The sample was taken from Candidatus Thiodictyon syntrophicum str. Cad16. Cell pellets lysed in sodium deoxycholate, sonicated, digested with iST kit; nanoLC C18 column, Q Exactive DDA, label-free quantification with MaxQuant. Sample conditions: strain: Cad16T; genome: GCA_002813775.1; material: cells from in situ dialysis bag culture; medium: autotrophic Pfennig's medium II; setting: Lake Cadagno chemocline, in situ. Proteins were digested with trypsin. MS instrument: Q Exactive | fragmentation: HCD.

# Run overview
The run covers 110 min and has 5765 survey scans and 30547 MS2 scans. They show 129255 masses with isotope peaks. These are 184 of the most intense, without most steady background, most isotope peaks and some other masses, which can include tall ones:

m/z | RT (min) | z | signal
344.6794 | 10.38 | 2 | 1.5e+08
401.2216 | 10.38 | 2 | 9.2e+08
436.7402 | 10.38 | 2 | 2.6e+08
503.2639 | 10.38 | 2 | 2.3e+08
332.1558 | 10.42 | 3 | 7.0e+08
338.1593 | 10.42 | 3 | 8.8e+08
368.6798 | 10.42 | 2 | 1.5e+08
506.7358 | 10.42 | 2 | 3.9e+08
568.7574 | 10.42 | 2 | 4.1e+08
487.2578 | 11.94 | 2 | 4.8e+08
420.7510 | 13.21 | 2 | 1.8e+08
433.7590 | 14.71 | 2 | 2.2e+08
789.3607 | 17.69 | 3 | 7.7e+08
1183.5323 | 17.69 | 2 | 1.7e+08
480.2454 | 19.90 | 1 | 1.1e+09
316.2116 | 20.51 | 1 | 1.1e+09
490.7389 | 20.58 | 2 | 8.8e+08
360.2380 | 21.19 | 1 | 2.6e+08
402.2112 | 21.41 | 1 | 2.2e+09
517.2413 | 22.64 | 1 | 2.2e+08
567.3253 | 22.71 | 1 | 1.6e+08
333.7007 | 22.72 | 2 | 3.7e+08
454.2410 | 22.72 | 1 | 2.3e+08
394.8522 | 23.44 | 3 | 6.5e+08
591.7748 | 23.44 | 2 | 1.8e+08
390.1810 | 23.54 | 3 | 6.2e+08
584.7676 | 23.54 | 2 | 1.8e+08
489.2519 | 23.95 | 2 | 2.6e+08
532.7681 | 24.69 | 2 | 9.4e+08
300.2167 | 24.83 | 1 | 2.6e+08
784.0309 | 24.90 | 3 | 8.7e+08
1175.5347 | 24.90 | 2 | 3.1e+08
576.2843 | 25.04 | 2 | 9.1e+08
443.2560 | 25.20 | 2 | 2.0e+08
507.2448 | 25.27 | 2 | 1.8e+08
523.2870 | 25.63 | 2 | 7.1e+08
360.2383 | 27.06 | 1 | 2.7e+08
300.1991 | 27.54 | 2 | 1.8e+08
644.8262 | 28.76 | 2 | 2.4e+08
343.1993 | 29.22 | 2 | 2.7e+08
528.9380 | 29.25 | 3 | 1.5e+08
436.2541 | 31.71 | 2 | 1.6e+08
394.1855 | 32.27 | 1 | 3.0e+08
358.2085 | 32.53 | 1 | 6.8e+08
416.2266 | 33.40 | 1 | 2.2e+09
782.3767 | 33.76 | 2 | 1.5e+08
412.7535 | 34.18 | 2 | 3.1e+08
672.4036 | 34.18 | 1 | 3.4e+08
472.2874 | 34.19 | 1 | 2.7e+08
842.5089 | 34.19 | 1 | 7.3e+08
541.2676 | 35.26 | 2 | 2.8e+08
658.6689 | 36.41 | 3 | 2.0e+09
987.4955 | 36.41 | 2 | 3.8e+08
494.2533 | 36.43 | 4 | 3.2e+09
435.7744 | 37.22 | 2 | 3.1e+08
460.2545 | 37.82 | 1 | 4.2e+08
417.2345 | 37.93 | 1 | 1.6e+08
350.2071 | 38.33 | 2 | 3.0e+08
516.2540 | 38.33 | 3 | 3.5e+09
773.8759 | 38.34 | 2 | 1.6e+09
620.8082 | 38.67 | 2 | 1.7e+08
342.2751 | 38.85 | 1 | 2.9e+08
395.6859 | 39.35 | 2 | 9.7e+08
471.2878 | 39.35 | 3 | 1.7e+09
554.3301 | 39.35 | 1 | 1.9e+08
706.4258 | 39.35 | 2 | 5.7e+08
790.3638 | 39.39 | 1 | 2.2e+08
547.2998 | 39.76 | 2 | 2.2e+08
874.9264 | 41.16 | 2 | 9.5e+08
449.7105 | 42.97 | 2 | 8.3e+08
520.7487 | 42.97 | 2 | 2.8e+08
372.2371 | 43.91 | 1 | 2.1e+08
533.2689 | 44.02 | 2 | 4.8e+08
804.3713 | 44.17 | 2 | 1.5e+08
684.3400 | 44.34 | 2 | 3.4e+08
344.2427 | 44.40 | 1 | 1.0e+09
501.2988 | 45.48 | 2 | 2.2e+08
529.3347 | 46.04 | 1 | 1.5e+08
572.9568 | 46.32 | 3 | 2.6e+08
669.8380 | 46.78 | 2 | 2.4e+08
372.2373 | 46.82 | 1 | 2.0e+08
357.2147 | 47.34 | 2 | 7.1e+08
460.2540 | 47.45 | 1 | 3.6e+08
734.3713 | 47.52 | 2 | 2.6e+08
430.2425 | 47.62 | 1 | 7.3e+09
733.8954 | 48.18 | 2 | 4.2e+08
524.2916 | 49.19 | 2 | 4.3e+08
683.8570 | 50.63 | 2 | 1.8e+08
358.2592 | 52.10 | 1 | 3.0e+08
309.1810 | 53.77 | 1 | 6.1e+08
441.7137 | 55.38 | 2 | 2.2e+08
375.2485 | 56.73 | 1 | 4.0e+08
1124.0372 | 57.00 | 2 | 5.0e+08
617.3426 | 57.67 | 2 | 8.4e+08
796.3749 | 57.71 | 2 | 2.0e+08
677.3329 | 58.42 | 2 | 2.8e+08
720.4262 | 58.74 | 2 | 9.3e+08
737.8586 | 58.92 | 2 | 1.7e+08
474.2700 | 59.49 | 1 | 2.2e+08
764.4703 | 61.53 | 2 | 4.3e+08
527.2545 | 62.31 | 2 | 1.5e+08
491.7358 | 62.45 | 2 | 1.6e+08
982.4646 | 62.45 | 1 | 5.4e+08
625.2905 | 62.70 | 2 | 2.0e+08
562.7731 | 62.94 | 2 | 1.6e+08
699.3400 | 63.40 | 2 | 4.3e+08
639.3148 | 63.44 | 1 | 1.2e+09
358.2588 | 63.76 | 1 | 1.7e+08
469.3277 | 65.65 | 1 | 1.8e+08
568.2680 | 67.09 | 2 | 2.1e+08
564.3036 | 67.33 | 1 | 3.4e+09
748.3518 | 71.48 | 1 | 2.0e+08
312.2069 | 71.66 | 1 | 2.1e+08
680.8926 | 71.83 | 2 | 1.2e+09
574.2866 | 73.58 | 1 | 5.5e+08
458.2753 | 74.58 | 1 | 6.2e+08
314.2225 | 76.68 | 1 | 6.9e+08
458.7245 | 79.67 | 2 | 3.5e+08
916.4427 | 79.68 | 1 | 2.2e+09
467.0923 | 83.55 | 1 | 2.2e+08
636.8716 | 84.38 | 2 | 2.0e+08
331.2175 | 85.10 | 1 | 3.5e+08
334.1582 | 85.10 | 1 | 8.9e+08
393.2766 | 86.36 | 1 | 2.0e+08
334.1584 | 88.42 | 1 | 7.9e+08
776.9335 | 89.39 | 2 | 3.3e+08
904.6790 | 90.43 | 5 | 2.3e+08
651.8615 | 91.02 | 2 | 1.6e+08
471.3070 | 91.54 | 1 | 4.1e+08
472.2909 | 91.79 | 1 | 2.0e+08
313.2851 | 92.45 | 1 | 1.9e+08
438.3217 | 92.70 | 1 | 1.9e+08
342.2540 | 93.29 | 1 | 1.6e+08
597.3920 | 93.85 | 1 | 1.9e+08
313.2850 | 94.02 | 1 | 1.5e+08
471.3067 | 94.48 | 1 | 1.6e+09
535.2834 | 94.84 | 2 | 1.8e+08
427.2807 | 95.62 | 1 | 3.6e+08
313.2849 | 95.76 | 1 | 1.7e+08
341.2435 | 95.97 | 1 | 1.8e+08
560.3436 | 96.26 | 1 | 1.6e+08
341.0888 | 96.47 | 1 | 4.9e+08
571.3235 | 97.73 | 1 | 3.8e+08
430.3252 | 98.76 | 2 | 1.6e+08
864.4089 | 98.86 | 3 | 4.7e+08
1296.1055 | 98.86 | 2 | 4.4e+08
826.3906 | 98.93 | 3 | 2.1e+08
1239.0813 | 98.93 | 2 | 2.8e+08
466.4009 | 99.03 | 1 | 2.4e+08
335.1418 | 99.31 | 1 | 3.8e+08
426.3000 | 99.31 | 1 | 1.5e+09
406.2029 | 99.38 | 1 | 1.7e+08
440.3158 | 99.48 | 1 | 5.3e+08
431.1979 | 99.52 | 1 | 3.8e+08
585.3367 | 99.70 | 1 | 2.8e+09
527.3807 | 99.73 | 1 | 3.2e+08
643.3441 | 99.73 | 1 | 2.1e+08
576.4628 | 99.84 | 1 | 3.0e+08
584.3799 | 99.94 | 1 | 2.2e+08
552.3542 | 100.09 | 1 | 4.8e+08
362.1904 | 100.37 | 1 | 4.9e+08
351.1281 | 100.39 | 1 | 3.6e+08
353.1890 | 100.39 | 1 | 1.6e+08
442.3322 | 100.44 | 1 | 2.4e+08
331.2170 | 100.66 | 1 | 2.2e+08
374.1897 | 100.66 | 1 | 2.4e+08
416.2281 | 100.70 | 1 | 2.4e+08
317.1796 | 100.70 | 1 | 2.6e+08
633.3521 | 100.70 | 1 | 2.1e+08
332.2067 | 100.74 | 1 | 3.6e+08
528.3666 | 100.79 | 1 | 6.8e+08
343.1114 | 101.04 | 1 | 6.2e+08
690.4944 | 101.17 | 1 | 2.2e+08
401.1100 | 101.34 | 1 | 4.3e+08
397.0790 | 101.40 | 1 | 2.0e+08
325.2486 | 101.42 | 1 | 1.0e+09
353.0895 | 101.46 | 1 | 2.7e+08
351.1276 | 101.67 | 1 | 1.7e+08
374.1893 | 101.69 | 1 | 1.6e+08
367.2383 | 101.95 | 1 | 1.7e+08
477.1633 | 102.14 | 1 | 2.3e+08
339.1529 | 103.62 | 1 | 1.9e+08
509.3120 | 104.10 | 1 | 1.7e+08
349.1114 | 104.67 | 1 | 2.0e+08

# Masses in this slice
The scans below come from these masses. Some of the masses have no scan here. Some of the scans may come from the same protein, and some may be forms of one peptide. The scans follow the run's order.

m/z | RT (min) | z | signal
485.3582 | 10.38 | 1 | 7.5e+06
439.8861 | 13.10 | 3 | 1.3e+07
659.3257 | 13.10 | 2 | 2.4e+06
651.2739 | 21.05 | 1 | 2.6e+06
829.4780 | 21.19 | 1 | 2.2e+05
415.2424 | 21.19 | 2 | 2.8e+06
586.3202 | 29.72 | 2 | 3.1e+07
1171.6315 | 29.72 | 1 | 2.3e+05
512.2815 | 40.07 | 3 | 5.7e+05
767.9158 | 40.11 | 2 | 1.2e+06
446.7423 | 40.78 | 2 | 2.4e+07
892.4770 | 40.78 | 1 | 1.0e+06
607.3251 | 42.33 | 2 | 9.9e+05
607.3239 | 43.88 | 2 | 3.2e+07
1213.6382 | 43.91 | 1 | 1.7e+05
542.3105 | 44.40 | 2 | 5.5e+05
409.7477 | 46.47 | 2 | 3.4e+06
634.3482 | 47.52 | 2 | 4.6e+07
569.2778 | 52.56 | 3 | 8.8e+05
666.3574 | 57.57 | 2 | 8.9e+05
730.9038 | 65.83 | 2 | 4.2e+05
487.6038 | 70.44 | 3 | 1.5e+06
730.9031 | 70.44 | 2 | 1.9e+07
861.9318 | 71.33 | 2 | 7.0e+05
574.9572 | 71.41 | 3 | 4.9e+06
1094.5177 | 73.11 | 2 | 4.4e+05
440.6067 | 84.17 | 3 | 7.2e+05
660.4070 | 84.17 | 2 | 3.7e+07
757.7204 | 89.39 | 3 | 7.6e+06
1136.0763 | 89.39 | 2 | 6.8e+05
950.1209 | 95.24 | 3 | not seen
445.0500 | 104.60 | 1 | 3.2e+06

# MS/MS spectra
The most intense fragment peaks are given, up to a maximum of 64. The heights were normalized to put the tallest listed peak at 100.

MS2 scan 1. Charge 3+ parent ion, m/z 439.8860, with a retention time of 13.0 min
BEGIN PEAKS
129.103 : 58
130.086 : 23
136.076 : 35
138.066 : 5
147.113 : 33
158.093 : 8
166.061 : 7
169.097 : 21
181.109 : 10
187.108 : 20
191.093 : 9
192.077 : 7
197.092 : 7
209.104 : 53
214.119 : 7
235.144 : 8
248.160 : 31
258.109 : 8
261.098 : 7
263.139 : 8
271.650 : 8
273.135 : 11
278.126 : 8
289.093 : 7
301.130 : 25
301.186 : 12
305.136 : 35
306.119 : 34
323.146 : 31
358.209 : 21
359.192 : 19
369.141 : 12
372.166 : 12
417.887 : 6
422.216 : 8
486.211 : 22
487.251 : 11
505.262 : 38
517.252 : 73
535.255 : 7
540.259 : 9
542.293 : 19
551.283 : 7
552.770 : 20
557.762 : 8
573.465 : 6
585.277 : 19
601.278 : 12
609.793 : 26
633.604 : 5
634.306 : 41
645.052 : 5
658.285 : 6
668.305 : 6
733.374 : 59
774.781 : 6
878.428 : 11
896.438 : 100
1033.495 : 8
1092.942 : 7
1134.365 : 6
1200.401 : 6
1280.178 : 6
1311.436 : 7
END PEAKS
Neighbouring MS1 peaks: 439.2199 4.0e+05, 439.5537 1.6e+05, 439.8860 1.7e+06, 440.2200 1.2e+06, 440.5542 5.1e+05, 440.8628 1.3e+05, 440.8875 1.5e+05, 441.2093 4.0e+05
Identified fragments: y1+ +K (147.113), y2+ +T (248.160), y4+ +EQ (505.262), y5+ +E (634.306), y6+ +V (733.374), y7+ +Y (896.438), y8+ +H (1033.495), y8++ (517.252), y9++ +A (552.770), y10++ +N (609.793), b2+ +VN (214.119), b4+ +AH (422.216), b5+ +Y (585.277), y1-H2O+ (129.103), y1-NH3+ (130.086), y3-H2O+ (358.209), y3-NH3+ (359.192), y4-H2O+ (487.251), y7-H2O+ (878.428), y10-NH3++ (601.278), b2-NH3+ (197.092), internal AH-CO (181.109), internal AH (209.104), internal YV-CO (235.144), internal EQ (258.109), internal YV (263.139), internal HY-CO (273.135), internal HY (301.130), internal NAH (323.146), internal AHY (372.166), internal NAHY (486.211), imm. Y (136.076)
Proposed peptide: VNAHYVEEQTK
Posterior probability: 99%
From: ATP synthase subunit alpha (atpA, A0A2K8UG47, Candidatus Thiodictyon)

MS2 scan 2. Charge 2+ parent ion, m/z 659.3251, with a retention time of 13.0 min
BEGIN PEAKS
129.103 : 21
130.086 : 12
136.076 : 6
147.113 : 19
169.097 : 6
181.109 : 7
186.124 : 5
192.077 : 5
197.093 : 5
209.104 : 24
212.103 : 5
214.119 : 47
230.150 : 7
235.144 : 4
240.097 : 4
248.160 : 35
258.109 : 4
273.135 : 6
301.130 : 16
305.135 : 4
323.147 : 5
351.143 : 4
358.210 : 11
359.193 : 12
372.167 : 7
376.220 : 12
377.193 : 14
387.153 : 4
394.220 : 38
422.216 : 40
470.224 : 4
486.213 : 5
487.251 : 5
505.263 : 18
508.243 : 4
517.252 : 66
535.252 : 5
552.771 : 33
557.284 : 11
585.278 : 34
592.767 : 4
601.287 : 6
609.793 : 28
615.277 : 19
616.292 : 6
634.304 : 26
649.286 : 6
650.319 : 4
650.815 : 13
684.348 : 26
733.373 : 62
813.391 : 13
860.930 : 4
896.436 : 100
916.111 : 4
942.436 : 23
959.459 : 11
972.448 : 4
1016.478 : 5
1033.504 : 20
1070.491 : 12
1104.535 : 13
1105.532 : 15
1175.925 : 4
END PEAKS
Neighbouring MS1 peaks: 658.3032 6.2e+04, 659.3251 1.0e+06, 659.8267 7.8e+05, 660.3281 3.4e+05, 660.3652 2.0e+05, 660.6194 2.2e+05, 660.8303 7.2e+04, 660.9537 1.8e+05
The same neutral mass as scan 1, in a different charge state and at about the same time. Shared peaks include that scan's y4+, y5+, y6+, y7+, y8+, y8++, y9++ and y10++.
Identified fragments: y1+ +K (147.113), y2+ +T (248.160), y3+ +Q (376.220), y4+ +E (505.263), y5+ +E (634.304), y6+ +V (733.373), y7+ +Y (896.436), y8+ +H (1033.504), y8++ (517.252), y9+ +A (1104.535), y9++ (552.771), y10++ +N (609.793), b2+ +VN (214.119), b4+ +AH (422.216), b5+ +Y (585.278), b6+ +V (684.348), b7+ +E (813.391), b8+ +E (942.436), b9+ +Q (1070.491), y1-H2O+ (129.103), y1-NH3+ (130.086), y2-H2O+ (230.150), y3-H2O+ (358.210), y3-NH3+ (359.193), y4-H2O+ (487.251), y5-H2O+ (616.292), y8-NH3+ (1016.478), y8-H2O++ (508.243), b2-NH3+ (197.093), a2+ (186.124), a4+ (394.220), a5+ (557.284), parent-H2O++ (650.319), parent-NH3++ (650.815), internal AH-CO (181.109), internal AH (209.104), internal EQ-H2O (240.097), internal EQ (258.109), internal HY-CO (273.135), internal HY (301.130), internal NAH (323.147), internal AHY (372.167), internal EEQ (387.153), internal NAHY (486.213), imm. Y (136.076), y9+ isotope (1105.532)
Proposed peptide: VNAHYVEEQTK
Posterior probability: 99%
From: ATP synthase subunit alpha (atpA, A0A2K8UG47, Candidatus Thiodictyon)

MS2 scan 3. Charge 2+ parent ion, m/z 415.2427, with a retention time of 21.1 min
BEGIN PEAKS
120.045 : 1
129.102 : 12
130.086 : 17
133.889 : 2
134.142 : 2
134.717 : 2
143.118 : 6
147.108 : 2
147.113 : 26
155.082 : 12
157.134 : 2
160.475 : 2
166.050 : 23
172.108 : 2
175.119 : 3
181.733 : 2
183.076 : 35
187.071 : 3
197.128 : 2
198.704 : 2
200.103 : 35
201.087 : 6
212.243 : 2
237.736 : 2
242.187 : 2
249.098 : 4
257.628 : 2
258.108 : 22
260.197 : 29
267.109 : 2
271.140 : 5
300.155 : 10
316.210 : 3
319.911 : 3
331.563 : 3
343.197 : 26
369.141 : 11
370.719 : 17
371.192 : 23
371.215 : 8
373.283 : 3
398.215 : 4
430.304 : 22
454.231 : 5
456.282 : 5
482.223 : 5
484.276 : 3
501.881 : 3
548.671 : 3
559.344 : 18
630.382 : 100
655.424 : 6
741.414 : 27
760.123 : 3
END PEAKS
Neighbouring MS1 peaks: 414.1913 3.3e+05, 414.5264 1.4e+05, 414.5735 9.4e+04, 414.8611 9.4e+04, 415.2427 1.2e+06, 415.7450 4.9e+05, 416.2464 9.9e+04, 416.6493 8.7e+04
Identified fragments: y1+ +K (147.113), y2+ +I (260.197), y3+ +L (373.283), y4+ +G (430.304), y5+ +E (559.344), y6+ +A (630.382), b2+ +AQ (200.103), b3+ +A (271.140), y1-H2O+ (129.102), y1-NH3+ (130.086), y2-H2O+ (242.187), y7-NH3+ (741.414), y7-H2O++ (370.719), y7-NH3++ (371.215), b2-NH3+ (183.076), a2+ (172.108), internal EG (187.071), internal AE (201.087), internal AEG (258.108), internal EGL (300.155), internal AEGL (371.192)
Proposed peptide: AQAEGLIK
Posterior probability: 99%
From: Uncharacterized protein (THSYN_27080, A0A2K8UF79, Candidatus Thiodictyon)

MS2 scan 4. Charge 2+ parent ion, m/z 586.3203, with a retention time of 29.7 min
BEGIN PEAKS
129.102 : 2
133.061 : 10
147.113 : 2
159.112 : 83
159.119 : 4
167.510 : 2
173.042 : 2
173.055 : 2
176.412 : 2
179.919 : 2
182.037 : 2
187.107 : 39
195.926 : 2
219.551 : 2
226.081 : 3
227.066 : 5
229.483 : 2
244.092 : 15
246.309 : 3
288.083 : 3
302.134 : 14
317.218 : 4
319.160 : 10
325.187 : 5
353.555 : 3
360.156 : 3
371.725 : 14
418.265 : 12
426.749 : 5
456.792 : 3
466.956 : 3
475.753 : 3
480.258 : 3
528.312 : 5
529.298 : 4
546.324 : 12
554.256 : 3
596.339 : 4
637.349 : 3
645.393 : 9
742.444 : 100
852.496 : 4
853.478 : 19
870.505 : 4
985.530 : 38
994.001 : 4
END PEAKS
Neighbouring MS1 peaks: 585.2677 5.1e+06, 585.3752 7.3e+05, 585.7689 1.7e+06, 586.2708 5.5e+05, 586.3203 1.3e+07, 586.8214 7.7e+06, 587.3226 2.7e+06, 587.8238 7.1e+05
Identified fragments: y1+ +K (147.113), y3+ +GL (317.218), y4+ +T (418.265), y5+ +Q (546.324), y6+ +V (645.393), y7+ +P (742.444), y7++ (371.725), y8+ +Q (870.505), y9+ +D (985.530), b2+ +SV (187.107), b3+ +D (302.134), y1-H2O+ (129.102), y5-H2O+ (528.312), y5-NH3+ (529.298), y8-H2O+ (852.496), y8-NH3+ (853.478), y8-H2O++ (426.749), a2+ (159.112), internal DQ (244.092), internal QPV (325.187), internal PVQTGL (596.339)
Proposed peptide: SVDQPVQTGLK
Posterior probability: 99%
From: ATP synthase subunit alpha (atpA, A0A2K8UG47, Candidatus Thiodictyon)

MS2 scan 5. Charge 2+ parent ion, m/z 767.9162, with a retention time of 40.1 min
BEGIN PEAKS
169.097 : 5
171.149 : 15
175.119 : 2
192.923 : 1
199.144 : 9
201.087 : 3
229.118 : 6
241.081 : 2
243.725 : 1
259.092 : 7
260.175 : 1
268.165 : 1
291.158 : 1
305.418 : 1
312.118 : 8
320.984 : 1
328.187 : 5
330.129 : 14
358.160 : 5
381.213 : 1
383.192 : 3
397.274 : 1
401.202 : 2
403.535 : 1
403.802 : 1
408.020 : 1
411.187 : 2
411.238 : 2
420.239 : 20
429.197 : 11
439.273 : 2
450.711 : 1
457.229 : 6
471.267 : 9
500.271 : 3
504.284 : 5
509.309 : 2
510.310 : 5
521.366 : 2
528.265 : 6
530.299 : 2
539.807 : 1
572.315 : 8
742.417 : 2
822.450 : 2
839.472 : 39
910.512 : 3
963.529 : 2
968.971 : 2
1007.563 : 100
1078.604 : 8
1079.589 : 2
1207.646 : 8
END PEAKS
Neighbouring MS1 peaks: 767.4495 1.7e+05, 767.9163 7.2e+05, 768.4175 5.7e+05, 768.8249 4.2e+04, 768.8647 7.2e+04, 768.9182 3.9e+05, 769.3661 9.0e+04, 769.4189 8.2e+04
Identified fragments: y1+ +R (175.119), y4+ +PAQ (471.267), y5+ +T (572.315), y7+ +GI (742.417), y8+ +P (839.472), y8++ (420.239), y9+ +A (910.512), y10+ +P (1007.563), y10++ (504.284), y11+ +A (1078.604), y11++ (539.807), y12+ +E (1207.646), b2+ +VV (199.144), b3+ +E (328.187), b4+ +E (457.229), b5+ +A (528.265), y8-NH3+ (822.450), y8-H2O++ (411.238), a2+ (171.149), a5+ (500.271), internal AP (169.097), internal EA (201.087), internal VE (229.118), internal EE-H2O (241.081), internal EE (259.092), internal PGI (268.165), internal EEA-H2O (312.118), internal EEA (330.129), internal VEE (358.160), internal VEEA (429.197)
Proposed peptide: VVEEAPAPGITPAQR
Posterior probability: 99%
From: Biotin carboxylase (THSYN_28630, A0A2K8UG12, Candidatus Thiodictyon)

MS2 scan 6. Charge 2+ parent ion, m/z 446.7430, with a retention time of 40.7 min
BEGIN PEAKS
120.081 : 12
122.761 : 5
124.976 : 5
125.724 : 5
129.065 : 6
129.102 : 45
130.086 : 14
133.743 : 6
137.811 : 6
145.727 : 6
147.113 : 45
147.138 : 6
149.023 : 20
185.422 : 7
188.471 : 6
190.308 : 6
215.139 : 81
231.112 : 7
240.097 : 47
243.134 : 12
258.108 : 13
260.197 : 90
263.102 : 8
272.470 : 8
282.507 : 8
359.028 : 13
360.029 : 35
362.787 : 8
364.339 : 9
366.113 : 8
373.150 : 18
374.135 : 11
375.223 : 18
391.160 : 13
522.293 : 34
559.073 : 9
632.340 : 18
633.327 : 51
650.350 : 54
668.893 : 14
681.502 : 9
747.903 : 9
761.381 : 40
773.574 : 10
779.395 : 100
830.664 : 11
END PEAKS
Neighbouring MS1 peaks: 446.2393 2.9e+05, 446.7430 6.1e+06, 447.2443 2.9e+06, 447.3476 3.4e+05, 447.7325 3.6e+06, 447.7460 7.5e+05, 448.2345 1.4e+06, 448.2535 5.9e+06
Identified fragments: y1+ +K (147.113), y2+ +L (260.197), y3+ +D (375.223), y4+ +F (522.293), y5+ +Q (650.350), y6+ +E (779.395), b2+ +IE (243.134), y1-H2O+ (129.102), y1-NH3+ (130.086), y5-H2O+ (632.340), y5-NH3+ (633.327), y6-H2O+ (761.381), a2+ (215.139), internal EQ-H2O (240.097), internal EQ (258.108), internal FD (263.102), internal QFD (391.160), imm. F (120.081)
Proposed peptide: IEQFDLK
Posterior probability: 99%
From: ATP synthase subunit alpha (atpA, A0A2K8UG47, Candidatus Thiodictyon)

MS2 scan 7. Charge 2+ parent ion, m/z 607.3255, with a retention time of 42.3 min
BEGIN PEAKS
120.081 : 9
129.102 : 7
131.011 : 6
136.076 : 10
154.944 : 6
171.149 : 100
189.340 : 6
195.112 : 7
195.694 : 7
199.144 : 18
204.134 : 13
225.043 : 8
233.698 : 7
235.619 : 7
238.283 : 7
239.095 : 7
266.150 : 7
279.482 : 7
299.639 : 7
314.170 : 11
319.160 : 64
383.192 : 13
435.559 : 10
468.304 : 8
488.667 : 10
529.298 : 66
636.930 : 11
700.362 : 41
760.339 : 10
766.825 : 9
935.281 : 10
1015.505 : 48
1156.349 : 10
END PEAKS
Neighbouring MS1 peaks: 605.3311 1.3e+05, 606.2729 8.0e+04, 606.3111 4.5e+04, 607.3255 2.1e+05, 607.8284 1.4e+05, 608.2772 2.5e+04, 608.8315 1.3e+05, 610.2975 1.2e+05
Identified fragments: y2+ +GK (204.134), y3+ +D (319.160), y5+ +PI (529.298), y7+ +GN (700.362), y10+ +DSL (1015.505), b2+ +VV (199.144), b3+ +D (314.170), y1-H2O+ (129.102), b4-H2O+ (383.192), a2+ (171.149)
Proposed peptide: VVDSLGNPIDGK
Posterior probability: 99%
From: ATP synthase subunit alpha (atpA, A0A2K8UG47, Candidatus Thiodictyon)

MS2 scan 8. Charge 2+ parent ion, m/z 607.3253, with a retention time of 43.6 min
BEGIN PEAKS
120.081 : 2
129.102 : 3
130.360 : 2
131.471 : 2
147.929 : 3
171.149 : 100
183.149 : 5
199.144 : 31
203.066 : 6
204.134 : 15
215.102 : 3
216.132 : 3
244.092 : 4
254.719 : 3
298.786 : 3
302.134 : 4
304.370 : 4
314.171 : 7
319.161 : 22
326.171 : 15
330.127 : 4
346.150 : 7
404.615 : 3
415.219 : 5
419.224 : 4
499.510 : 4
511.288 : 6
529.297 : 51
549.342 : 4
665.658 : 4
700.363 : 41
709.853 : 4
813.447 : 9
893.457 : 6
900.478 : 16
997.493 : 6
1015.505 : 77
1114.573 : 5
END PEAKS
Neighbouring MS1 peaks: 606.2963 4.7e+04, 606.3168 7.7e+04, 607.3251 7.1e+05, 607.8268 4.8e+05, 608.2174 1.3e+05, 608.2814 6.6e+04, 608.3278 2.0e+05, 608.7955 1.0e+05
Same precursor as scan 7. Recurring here: scan 7's b2+, b3+, y2+, y3+, y5+, y7+ and y10+.
Identified fragments: y2+ +GK (204.134), y3+ +D (319.161), y5+ +PI (529.297), y7+ +GN (700.363), y8+ +L (813.447), y9+ +S (900.478), y10+ +D (1015.505), y11+ +V (1114.573), b2+ +VV (199.144), b3+ +D (314.171), y1-H2O+ (129.102), y3-NH3+ (302.134), y4-NH3+ (415.219), y5-H2O+ (511.288), y10-H2O+ (997.493), a2+ (171.149), internal DS (203.066), internal VD (215.102), internal PID (326.171)
Proposed peptide: VVDSLGNPIDGK
Posterior probability: 99%
From: ATP synthase subunit alpha (atpA, A0A2K8UG47, Candidatus Thiodictyon)

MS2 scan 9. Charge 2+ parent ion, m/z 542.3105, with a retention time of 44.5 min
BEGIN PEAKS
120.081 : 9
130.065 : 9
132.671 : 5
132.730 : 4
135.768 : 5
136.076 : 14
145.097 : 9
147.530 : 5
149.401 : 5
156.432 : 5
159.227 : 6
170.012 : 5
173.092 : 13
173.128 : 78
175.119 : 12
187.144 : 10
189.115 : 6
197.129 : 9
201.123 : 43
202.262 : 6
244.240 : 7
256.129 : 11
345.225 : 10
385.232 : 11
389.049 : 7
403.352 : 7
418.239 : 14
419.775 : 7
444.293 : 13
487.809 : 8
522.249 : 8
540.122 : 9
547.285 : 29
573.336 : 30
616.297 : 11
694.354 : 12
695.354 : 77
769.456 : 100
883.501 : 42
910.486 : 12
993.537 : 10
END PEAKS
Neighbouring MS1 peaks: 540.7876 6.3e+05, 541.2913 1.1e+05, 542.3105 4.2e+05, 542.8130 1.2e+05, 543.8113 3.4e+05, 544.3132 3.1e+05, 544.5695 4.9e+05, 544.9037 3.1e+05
Identified fragments: y1+ +R (175.119), y3+ +VA (345.225), y4+ +V (444.293), y5+ +E (573.336), y7+ +PV (769.456), y7++ (385.232), y8+ +N (883.501), b2+ +TV (201.123), a2+ (173.128), internal PV (197.129)
Proposed peptide: TVNPVEVVAR
Posterior probability: 99%
From: ABC transporter (THSYN_09295, A0A2K8U6A6, Candidatus Thiodictyon)

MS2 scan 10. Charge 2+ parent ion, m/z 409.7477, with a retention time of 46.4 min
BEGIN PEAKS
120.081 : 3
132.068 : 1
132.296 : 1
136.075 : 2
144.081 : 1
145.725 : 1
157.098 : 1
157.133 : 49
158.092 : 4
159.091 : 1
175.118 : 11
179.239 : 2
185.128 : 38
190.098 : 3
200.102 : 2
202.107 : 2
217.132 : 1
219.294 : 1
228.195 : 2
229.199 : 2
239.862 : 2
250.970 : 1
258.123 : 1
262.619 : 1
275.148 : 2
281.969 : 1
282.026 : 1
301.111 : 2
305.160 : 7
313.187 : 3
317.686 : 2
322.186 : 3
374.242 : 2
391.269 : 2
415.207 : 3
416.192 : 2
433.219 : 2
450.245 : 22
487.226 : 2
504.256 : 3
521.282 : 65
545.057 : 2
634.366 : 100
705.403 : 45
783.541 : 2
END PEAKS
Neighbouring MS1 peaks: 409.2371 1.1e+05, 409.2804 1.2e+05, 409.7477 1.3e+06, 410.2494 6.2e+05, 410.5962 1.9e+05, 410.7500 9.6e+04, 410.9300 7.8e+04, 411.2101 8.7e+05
Identified fragments: y1+ +R (175.118), y2+ +F (322.186), y3+ +Q (450.245), y4+ +A (521.282), y5+ +L (634.366), y5++ (317.686), y6+ +A (705.403), b2+ +LA (185.128), y1-NH3+ (158.092), y2-NH3+ (305.160), y3-NH3+ (433.219), y4-NH3+ (504.256), a2+ (157.133), internal AQ (200.102), internal LAQ (313.187), imm. F (120.081)
Proposed peptide: LALAQFR
Posterior probability: 99%
From: ATP synthase subunit alpha (atpA, A0A2K8UG47, Candidatus Thiodictyon)

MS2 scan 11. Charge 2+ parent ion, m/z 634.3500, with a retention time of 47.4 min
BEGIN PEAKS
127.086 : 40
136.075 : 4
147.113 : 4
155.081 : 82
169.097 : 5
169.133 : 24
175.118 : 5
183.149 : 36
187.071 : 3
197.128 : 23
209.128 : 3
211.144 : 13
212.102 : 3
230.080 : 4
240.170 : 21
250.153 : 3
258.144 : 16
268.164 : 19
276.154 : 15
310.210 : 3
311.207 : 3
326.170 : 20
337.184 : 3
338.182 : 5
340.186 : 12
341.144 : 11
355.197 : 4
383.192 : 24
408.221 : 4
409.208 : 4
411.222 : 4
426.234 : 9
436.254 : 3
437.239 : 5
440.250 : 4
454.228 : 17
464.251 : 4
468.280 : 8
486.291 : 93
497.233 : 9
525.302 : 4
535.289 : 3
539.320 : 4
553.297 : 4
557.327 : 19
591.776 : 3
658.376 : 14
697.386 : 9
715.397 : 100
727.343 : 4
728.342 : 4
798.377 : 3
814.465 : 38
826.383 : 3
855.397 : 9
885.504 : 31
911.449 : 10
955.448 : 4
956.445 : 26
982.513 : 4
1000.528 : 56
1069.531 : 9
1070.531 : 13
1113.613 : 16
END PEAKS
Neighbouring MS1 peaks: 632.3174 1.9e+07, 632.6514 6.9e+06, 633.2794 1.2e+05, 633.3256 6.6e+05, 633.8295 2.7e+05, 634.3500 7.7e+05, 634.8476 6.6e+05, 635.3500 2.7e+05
Identified fragments: y1+ +K (147.113), y2+ +E (276.154), y4+ +PI (486.291), y5+ +A (557.327), y6+ +T (658.376), y7+ +G (715.397), y8+ +V (814.465), y9+ +A (885.504), y10+ +D (1000.528), y11+ +I (1113.613), b2+ +GP (155.081), b3+ +I (268.164), b4+ +D (383.192), b5+ +A (454.228), b6+ +V (553.297), y2-H2O+ (258.144), y4-H2O+ (468.280), y5-H2O+ (539.320), y7-H2O+ (697.386), y10-H2O+ (982.513), b3-H2O+ (250.153), b6-H2O+ (535.289), a2+ (127.086), a3+ (240.170), a4+ (355.197), a5+ (426.234), a6+ (525.302), internal AP (169.097), internal PI-CO (183.149), internal DA (187.071), internal PI (211.144), internal PID (326.170), internal PIE (340.186), internal APIE (411.222)
Proposed peptide: GPIDAVGTAPIEK
Posterior probability: 99%
From: ATP synthase subunit alpha (atpA, A0A2K8UG47, Candidatus Thiodictyon)

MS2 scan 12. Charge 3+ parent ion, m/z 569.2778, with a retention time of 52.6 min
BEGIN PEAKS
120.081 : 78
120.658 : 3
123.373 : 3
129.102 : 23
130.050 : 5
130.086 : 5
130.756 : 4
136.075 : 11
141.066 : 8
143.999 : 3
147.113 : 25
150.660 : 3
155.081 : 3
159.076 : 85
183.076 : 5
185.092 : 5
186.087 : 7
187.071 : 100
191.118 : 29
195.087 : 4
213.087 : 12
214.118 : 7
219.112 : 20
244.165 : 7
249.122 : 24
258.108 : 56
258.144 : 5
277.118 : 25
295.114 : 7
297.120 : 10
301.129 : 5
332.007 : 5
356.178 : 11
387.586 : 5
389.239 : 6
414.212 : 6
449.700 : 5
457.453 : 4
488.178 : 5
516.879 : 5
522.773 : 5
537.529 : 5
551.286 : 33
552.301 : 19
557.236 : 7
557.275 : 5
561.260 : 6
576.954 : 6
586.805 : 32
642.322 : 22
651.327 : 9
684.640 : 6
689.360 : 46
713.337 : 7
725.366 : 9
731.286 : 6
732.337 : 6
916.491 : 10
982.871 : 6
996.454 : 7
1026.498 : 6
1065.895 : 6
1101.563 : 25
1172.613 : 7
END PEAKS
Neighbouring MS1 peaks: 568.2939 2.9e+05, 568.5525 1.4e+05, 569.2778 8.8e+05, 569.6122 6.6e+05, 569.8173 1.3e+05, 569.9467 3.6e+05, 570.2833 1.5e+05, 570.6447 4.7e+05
Identified fragments: y1+ +K (147.113), y3+ +LE (389.239), y4+ +Y (552.301), y5+ +H (689.360), y7+ +NI (916.491), y9++ +GA (522.773), y10+ +G (1101.563), y10++ (551.286), y11+ +A (1172.613), y11++ (586.805), y12++ +E (651.327), b2+ +DA (187.071), b3+ +A (258.108), y1-H2O+ (129.102), y1-NH3+ (130.086), y2-H2O+ (258.144), y12-H2O++ (642.322), a2+ (159.076), internal AN (186.087), internal AF-CO (191.118), internal AF (219.112), internal FE-CO (249.122), internal FE (277.118), internal HY (301.129), internal IHY (414.212), imm. F (120.081), imm. Y (136.075)
Proposed peptide: DAAFEAGGANIHYLEK
Posterior probability: 99%
From: Biotin carboxylase (THSYN_28630, A0A2K8UG12, Candidatus Thiodictyon)

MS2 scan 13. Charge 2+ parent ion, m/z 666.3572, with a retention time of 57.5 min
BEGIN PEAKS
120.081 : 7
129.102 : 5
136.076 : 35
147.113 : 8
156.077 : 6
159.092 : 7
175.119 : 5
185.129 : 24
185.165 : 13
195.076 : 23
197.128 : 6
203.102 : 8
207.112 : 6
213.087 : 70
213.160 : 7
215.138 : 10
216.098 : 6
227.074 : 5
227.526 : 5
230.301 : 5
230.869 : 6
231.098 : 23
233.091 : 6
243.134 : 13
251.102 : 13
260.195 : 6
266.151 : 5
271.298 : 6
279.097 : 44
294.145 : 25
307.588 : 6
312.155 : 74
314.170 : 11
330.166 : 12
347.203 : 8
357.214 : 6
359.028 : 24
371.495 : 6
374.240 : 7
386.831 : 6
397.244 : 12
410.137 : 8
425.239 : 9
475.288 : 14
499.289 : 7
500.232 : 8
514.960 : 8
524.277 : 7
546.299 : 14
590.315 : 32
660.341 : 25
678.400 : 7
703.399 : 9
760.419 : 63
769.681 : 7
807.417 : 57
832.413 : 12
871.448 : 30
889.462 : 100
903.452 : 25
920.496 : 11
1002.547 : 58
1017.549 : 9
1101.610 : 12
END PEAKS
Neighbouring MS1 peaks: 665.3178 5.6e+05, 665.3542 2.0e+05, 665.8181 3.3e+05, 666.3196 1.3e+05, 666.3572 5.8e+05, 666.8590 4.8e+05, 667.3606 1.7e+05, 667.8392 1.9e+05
Identified fragments: y1+ +K (147.113), y2+ +I (260.195), y3+ +N (374.240), y4+ +T (475.288), y5+ +D (590.315), y6+ +I (703.399), y7+ +G (760.419), y8+ +E (889.462), y9+ +I (1002.547), y10+ +V (1101.610), b2+ +ET (231.098), b3+ +V (330.166), y1-H2O+ (129.102), y3-NH3+ (357.214), y8-H2O+ (871.448), b2-H2O+ (213.087), b3-H2O+ (312.155), b4-H2O+ (425.239), a2+ (203.102), internal VI-CO (185.165), internal VI (213.160), internal IE-CO (215.138), internal TN (216.098), internal IE (243.134)
Proposed peptide: ETVIEGIDTNIK
Posterior probability: 99%
From: Biotin carboxylase (THSYN_28630, A0A2K8UG12, Candidatus Thiodictyon)
Likely also present: YDMIFNGAAATR (2+, m/z 665.32): y1+ (175.119), b2+ (279.097), y3+ (347.203), b3+ (410.137), y6+ (546.299), y7+ (660.341), y9+ (920.496)

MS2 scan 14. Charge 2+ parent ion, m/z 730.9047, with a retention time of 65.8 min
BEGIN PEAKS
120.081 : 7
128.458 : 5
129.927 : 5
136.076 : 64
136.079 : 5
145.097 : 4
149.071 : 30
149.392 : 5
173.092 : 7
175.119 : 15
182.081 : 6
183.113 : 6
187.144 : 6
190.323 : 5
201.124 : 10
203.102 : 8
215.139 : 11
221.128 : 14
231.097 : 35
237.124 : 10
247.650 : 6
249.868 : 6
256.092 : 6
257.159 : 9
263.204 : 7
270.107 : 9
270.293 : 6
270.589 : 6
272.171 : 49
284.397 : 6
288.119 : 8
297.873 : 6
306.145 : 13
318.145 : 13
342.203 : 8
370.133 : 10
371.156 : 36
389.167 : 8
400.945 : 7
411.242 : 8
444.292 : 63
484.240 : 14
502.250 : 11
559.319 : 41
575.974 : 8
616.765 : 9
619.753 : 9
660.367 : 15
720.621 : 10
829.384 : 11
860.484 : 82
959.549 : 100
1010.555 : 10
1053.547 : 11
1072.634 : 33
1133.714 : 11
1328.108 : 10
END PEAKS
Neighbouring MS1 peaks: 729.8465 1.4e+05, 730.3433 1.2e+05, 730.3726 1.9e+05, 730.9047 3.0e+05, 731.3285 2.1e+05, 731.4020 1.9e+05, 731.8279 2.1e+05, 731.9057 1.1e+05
Identified fragments: y1+ +R (175.119), y4+ +GIV (444.292), y5+ +D (559.319), y6+ +T (660.367), y8+ +SI (860.484), y9+ +V (959.549), y10+ +I (1072.634), b2+ +TE (231.097), b3+ +G (288.119), b4+ +T (389.167), b5+ +I (502.250), y2-NH3+ (257.159), b3-H2O+ (270.107), b4-H2O+ (371.156), b5-H2O+ (484.240), a2+ (203.102), internal SI-H2O (183.113), internal TI-CO (187.144), internal SI (201.124), internal TI (215.139)
Proposed peptide: TEGTIVSITDGIVR
Posterior probability: 99%
From: ATP synthase subunit alpha (atpA, A0A2K8UG47, Candidatus Thiodictyon)

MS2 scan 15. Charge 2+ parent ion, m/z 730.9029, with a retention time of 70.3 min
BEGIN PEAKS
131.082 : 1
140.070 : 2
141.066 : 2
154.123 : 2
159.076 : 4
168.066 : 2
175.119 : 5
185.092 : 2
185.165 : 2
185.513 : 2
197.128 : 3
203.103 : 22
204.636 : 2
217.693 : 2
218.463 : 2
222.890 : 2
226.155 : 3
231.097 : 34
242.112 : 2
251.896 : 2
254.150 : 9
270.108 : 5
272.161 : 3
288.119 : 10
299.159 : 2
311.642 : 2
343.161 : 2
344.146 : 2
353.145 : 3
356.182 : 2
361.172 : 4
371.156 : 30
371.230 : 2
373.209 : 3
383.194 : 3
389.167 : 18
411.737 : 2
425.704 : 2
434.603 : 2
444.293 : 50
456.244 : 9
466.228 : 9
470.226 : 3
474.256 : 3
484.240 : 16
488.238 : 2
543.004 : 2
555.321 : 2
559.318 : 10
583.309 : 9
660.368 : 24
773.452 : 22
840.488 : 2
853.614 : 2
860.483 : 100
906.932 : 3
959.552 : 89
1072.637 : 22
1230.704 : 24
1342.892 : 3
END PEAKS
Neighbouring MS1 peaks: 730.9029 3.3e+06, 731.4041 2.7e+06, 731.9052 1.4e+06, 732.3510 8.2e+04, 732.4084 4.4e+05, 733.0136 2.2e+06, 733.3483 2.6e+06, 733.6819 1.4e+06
Same precursor as scan 14, but 4 min later. The peaks in common include scan 14's b4+, y1+, y4+, y5+, y6+, y8+, y9+ and y10+.
Identified fragments: y1+ +R (175.119), y4+ +GIV (444.293), y5+ +D (559.318), y6+ +T (660.368), y7+ +I (773.452), y8+ +S (860.483), y9+ +V (959.552), y10+ +I (1072.637), y12+ +GT (1230.704), b2+ +TE (231.097), b3+ +G (288.119), b4+ +T (389.167), b3-H2O+ (270.108), b4-H2O+ (371.156), b5-H2O+ (484.240), b6-H2O+ (583.309), a2+ (203.103), a4+ (361.172), internal GT-CO (131.082), internal GT-H2O (141.066), internal GT (159.076), internal GTI-H2O (254.150), internal GTI (272.161), internal GTIV (371.230)
Proposed peptide: TEGTIVSITDGIVR
Posterior probability: 99%
From: ATP synthase subunit alpha (atpA, A0A2K8UG47, Candidatus Thiodictyon)

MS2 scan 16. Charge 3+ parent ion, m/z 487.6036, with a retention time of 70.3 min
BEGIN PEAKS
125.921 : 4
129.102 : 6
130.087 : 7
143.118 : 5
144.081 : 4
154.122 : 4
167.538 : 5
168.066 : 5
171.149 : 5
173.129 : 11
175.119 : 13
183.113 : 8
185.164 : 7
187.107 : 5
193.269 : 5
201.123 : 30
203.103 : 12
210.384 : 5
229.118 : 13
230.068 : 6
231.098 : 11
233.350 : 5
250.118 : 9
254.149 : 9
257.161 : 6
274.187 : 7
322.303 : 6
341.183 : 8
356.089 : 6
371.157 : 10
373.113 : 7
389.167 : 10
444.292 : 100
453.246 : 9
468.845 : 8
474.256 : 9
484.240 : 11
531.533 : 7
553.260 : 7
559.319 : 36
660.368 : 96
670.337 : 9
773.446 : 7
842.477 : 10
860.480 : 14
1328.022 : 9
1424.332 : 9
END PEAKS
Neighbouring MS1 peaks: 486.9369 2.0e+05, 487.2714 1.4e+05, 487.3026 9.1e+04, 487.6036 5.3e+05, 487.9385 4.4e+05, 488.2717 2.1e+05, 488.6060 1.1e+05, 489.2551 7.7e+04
Same neutral mass as scan 15, in a different charge state and at about the same time. Shared peaks include scan 15's b2+, b4+, y1+, y4+, y5+, y6+, y7+ and y8+.
Identified fragments: y1+ +R (175.119), y2+ +V (274.187), y4+ +GI (444.292), y5+ +D (559.319), y6+ +T (660.368), y7+ +I (773.446), y8+ +S (860.480), b2+ +TE (231.098), b4+ +GT (389.167), y2-NH3+ (257.161), y8-H2O+ (842.477), b4-H2O+ (371.157), b5-H2O+ (484.240), b7-H2O+ (670.337), a2+ (203.103), internal SI-CO (173.129), internal SI-H2O (183.113), internal VS (187.107), internal SI (201.123)
Proposed peptide: TEGTIVSITDGIVR
Posterior probability: 99%
From: ATP synthase subunit alpha (atpA, A0A2K8UG47, Candidatus Thiodictyon)

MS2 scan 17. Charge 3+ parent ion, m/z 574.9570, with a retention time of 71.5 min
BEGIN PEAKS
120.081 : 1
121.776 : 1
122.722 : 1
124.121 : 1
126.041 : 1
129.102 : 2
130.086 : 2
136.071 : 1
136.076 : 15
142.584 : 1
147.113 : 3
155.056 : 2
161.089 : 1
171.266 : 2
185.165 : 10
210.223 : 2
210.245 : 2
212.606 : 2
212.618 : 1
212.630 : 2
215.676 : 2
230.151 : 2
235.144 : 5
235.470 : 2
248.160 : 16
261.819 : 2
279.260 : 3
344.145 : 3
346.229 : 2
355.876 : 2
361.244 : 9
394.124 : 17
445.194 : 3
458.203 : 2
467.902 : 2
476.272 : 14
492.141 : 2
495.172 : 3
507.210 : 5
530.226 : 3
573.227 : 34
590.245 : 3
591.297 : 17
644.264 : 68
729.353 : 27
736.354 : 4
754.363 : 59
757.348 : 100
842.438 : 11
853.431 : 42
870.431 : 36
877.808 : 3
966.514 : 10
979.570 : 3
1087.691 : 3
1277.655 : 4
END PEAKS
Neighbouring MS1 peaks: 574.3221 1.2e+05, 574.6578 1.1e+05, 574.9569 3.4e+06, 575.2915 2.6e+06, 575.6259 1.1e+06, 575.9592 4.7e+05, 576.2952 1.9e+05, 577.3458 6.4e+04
Identified fragments: y1+ +K (147.113), y2+ +T (248.160), y3+ +L (361.244), y4+ +D (476.272), y5+ +D (591.297), y6+ +Y (754.363), y7+ +V (853.431), y8+ +I (966.514), b4+ (458.203), b5+ +D (573.227), b6+ +A (644.264), b7+ +L (757.348), b8+ +I (870.431), y1-H2O+ (129.102), y1-NH3+ (130.086), y2-H2O+ (230.151), y6-H2O+ (736.354), b13-H2O++ (729.353), a8+ (842.438), internal DDL (344.145), internal YDD (394.124), internal DDLT (445.194), internal YDDL (507.210), imm. Y (136.076)
Proposed peptide: DRGEDALIVYDDLTK
Posterior probability: 99%
From: ATP synthase subunit alpha (atpA, A0A2K8UG47, Candidatus Thiodictyon)

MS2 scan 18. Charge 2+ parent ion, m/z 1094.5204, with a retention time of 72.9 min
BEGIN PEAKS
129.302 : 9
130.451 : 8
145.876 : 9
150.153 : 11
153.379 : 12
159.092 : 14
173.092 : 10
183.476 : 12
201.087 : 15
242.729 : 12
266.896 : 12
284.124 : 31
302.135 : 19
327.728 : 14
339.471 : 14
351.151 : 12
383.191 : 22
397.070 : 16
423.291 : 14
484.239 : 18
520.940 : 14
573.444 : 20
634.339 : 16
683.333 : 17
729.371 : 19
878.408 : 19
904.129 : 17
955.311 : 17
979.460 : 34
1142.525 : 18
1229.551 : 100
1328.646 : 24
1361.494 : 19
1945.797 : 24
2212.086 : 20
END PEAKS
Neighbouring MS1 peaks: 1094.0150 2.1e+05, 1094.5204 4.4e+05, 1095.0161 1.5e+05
Identified fragments: y6+ (634.339), y8+ +ED (878.408), y9+ +T (979.460), y10+ +Y (1142.525), y11+ +S (1229.551), b2+ +AE (201.087), b3+ +T (302.135), b3-H2O+ (284.124), b4-H2O+ (383.191), a2+ (173.092)
Proposed peptide: AETVEDLTVSYTEDGIETSK picked at isotope +1
Posterior probability: 90%
From: Uncharacterized protein (THSYN_27080, A0A2K8UF79, Candidatus Thiodictyon)

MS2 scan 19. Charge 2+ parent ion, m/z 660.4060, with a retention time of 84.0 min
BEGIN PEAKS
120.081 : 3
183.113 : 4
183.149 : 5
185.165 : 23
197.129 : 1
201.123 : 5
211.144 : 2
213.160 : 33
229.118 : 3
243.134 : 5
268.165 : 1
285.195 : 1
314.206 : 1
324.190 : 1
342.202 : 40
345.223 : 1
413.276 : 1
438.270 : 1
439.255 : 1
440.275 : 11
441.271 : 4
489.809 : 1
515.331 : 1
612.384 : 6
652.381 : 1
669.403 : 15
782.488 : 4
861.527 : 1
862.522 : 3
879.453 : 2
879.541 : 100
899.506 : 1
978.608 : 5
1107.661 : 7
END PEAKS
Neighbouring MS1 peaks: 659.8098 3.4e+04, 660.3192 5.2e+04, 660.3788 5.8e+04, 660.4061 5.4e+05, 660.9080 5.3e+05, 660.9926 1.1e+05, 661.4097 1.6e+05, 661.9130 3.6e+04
Identified fragments: y3+ +LGR (345.223), y5+ +GL (515.331), y6+ +P (612.384), y7+ +G (669.403), y8+ +I (782.488), y9+ +P (879.541), y9++ (440.275), y10+ +V (978.608), y10++ (489.809), y11+ +E (1107.661), b2+ +VL (213.160), b3+ +E (342.202), b4+ +V (441.271), y7-NH3+ (652.381), y9-NH3+ (862.522), b3-H2O+ (324.190), a2+ (185.165), a3+ (314.206), a4+ (413.276), internal PI-CO (183.149), internal VP (197.129), internal EV-CO (201.123), internal PI (211.144), internal EV (229.118), internal LE (243.134), internal PIG (268.165), internal PGLLG (438.270), internal LEVP (439.255)
Proposed peptide: VLEVPIGPGLLGR
Posterior probability: 99%
From: ATP synthase subunit alpha (atpA, A0A2K8UG47, Candidatus Thiodictyon)

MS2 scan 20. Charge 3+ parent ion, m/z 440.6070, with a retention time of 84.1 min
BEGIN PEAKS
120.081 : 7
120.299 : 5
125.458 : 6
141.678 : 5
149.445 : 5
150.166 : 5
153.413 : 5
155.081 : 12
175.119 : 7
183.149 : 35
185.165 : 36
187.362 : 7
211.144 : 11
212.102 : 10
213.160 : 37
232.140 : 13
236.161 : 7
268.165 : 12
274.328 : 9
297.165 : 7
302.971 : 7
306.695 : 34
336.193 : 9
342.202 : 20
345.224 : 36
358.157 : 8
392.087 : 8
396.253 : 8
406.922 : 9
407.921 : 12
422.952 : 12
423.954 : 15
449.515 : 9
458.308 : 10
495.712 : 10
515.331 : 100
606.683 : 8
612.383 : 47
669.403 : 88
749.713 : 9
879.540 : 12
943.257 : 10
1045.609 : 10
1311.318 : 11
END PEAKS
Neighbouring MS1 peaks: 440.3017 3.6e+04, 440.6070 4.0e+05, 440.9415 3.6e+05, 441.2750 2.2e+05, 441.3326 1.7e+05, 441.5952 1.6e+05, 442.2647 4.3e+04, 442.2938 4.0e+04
Same neutral mass as scan 19, in a different charge state and at about the same time. The peaks in common include that scan's b2+, b3+, y3+, y5+, y6+, y7+ and y9+.
Identified fragments: y1+ +R (175.119), y2+ +G (232.140), y3+ +L (345.224), y4+ +L (458.308), y5+ +G (515.331), y6+ +P (612.383), y6++ (306.695), y7+ +G (669.403), y9+ +PI (879.540), b2+ +VL (213.160), b3+ +E (342.202), a2+ (185.165), internal GP (155.081), internal PI-CO (183.149), internal PI (211.144), internal GPG (212.102), internal PIG (268.165)
Proposed peptide: VLEVPIGPGLLGR
Posterior probability: 99%
From: ATP synthase subunit alpha (atpA, A0A2K8UG47, Candidatus Thiodictyon)

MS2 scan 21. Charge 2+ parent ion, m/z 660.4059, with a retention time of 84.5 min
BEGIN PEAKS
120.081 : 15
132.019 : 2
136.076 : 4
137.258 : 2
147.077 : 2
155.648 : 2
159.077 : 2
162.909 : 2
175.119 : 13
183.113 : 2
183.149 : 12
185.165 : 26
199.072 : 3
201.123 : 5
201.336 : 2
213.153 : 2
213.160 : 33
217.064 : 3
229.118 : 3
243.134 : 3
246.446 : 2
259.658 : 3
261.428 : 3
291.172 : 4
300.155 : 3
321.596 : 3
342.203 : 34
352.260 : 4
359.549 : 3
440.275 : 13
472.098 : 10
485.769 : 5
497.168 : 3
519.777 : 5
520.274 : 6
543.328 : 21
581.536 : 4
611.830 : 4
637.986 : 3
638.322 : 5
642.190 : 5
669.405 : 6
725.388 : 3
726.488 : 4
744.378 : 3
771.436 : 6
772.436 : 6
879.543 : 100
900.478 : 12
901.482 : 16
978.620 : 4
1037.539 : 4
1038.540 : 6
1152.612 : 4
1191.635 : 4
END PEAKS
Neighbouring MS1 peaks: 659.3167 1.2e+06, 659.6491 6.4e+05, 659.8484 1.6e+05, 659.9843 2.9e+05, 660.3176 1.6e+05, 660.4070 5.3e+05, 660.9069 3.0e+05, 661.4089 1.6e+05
The same precursor as scan 19. Shared peaks include scan 19's b2+, b3+, y7+, y9+, y9++ and y10+.
Identified fragments: y1+ +R (175.119), y7+ (669.405), y9+ +PI (879.543), y9++ (440.275), y10+ +V (978.620), b2+ +VL (213.160), b3+ +E (342.203), a2+ (185.165), internal EV-CO (201.123), internal EV (229.118), internal LE (243.134)
Proposed peptide: VLEVPIGPGLLGR
Posterior probability: 90%
From: ATP synthase subunit alpha (atpA, A0A2K8UG47, Candidatus Thiodictyon)

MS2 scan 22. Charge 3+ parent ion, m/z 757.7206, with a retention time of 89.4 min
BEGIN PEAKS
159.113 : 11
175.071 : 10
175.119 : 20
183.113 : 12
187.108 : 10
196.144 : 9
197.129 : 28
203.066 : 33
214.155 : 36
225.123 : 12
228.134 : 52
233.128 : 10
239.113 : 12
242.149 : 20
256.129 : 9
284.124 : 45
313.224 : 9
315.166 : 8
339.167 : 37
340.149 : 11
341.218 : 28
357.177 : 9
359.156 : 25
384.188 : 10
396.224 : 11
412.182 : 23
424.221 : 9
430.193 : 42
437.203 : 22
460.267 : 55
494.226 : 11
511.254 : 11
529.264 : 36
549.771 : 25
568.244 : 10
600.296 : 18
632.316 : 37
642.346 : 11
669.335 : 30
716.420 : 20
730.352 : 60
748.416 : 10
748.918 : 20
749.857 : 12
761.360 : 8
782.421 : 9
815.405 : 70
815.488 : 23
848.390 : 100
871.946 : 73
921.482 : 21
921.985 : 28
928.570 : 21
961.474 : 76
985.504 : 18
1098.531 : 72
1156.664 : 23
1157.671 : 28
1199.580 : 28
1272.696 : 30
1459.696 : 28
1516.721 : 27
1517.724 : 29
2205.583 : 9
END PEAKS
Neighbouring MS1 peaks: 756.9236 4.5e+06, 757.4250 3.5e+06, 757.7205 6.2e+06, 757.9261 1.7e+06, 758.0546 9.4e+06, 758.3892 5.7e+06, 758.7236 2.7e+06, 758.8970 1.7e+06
Identified fragments: y1+ +R (175.119), y3+ +WV (460.267), y5+ +GD (632.316), y6+ +E (761.360), y7+ +S (848.390), y8+ +L (961.474), y9+ +H (1098.531), y9++ (549.771), y10+ +T (1199.580), y10++ (600.296), y12+ +PY (1459.696), y12++ (730.352), y13+ +G (1516.721), y14++ +L (815.405), y15++ +I (871.946), y16++ +V (921.482), y18++ +GA (985.504), b2+ +DS (203.066), b4+ +VG (359.156), b5+ +A (430.193), b6+ +V (529.264), b7+ +I (642.346), y13-H2O++ (749.857), b3-H2O+ (284.124), b5-H2O+ (412.182), b6-H2O+ (511.254), a2+ (175.071), internal SV-CO (159.113), internal SV (187.108), internal VGA (228.134), internal TH (239.113), internal SVGA (315.166), internal GAVI (341.218), y16++ isotope (921.985), y13+ isotope (1517.724)
Proposed peptide: DSVGAVILGPYTHLSEGDWVR
Posterior probability: 99%
From: ATP synthase subunit alpha (atpA, A0A2K8UG47, Candidatus Thiodictyon)
Likely also present: QLDPMLVEEVIVK (2+, m/z 756.92): b2+ (242.149), b3+ (357.177), y6+ (716.420), y7+ (815.488), y8+ (928.570), y10+ (1156.664)

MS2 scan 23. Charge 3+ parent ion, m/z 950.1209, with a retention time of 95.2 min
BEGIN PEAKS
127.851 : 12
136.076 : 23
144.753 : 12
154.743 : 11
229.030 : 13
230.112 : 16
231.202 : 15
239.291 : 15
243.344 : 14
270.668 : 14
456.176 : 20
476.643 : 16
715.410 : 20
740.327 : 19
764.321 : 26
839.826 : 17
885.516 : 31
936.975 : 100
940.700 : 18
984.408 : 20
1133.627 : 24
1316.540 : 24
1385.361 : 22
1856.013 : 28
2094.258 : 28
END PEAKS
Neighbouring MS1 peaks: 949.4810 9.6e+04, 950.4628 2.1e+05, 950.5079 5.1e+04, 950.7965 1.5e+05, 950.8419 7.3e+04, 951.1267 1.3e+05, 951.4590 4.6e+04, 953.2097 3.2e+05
Identified fragments: y6+ (715.410), y8+ +GL (885.516), y10+ +TF (1133.627), y18++ (936.975), b3+ +YYE (456.176), imm. Y (136.076)
Proposed peptide: YYEMLEFPPDSSGQATFGLALNLER
Posterior probability: 60%
Other possibilities: anything else (prob. 40%)
From: ATP synthase subunit alpha (atpA, A0A2K8UG47, Candidatus Thiodictyon), if the peptide is right

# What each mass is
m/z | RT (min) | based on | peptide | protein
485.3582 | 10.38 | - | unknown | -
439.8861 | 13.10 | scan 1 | VNAHYVEEQTK | atpA
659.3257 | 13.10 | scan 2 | VNAHYVEEQTK | atpA
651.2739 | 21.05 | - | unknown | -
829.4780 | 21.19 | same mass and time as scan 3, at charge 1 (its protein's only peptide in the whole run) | AQAEGLIK | Uncharacterized protein (A0A2K8UF79) (rests on one peptide)
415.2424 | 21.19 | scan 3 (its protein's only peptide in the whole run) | AQAEGLIK | Uncharacterized protein (A0A2K8UF79) (rests on one peptide)
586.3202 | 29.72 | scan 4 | SVDQPVQTGLK | atpA
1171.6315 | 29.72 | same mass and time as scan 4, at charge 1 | SVDQPVQTGLK | atpA
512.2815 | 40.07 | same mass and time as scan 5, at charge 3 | VVEEAPAPGITPAQR | Biotin carboxylase (A0A2K8UG12)
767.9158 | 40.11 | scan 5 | VVEEAPAPGITPAQR | Biotin carboxylase (A0A2K8UG12)
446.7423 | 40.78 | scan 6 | IEQFDLK | atpA
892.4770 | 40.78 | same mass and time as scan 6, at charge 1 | IEQFDLK | atpA
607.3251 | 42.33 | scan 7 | VVDSLGNPIDGK | atpA
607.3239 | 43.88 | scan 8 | VVDSLGNPIDGK | atpA
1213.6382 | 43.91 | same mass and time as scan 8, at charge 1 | VVDSLGNPIDGK | atpA
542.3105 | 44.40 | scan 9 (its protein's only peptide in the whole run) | TVNPVEVVAR | ABC transporter (A0A2K8U6A6) (rests on one peptide)
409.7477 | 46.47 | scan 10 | LALAQFR | atpA
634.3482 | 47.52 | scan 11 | GPIDAVGTAPIEK | atpA
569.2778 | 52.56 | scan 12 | DAAFEAGGANIHYLEK | Biotin carboxylase (A0A2K8UG12)
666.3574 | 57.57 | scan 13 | ETVIEGIDTNIK | Biotin carboxylase (A0A2K8UG12)
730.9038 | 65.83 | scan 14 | TEGTIVSITDGIVR | atpA
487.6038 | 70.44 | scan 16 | TEGTIVSITDGIVR | atpA
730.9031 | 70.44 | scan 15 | TEGTIVSITDGIVR | atpA
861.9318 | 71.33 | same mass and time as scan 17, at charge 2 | DRGEDALIVYDDLTK | atpA
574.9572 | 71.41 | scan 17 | DRGEDALIVYDDLTK | atpA
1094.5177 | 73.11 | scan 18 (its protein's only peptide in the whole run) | AETVEDLTVSYTEDGIETSK picked at isotope +1 | Uncharacterized protein (A0A2K8UF79) (rests on one peptide)
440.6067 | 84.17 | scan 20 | VLEVPIGPGLLGR | atpA
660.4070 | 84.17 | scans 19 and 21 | VLEVPIGPGLLGR | atpA
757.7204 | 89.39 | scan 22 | DSVGAVILGPYTHLSEGDWVR | atpA
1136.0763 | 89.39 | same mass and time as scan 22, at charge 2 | DSVGAVILGPYTHLSEGDWVR | atpA
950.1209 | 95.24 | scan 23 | YYEMLEFPPDSSGQATFGLALNLER (uncertain) | atpA, if the peptide is right
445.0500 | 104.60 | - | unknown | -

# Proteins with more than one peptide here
- Scans 1, 2, 4, 6, 7, 8, 10, 11, 14, 15, 16, 17, 19, 20, 21 and 22: 10 peptides of ATP synthase subunit alpha (atpA, A0A2K8UG47, Candidatus Thiodictyon). These scans cover residues 16-22, 27-40, 74-94, 99-136, 146-156, 256-270, 309-319 and 400-406 of its 518 residues. Scan 23 may belong here too.
- Scans 3 and 18: 2 peptides of Uncharacterized protein (THSYN_27080, A0A2K8UF79, Candidatus Thiodictyon). These scans cover residues 2-21 and 79-86 of its 98 residues.
- Scans 5, 12 and 13: 3 peptides of Biotin carboxylase (THSYN_28630, A0A2K8UG12, Candidatus Thiodictyon). These scans cover residues 240-254, 409-420 and 428-443 of its 447 residues.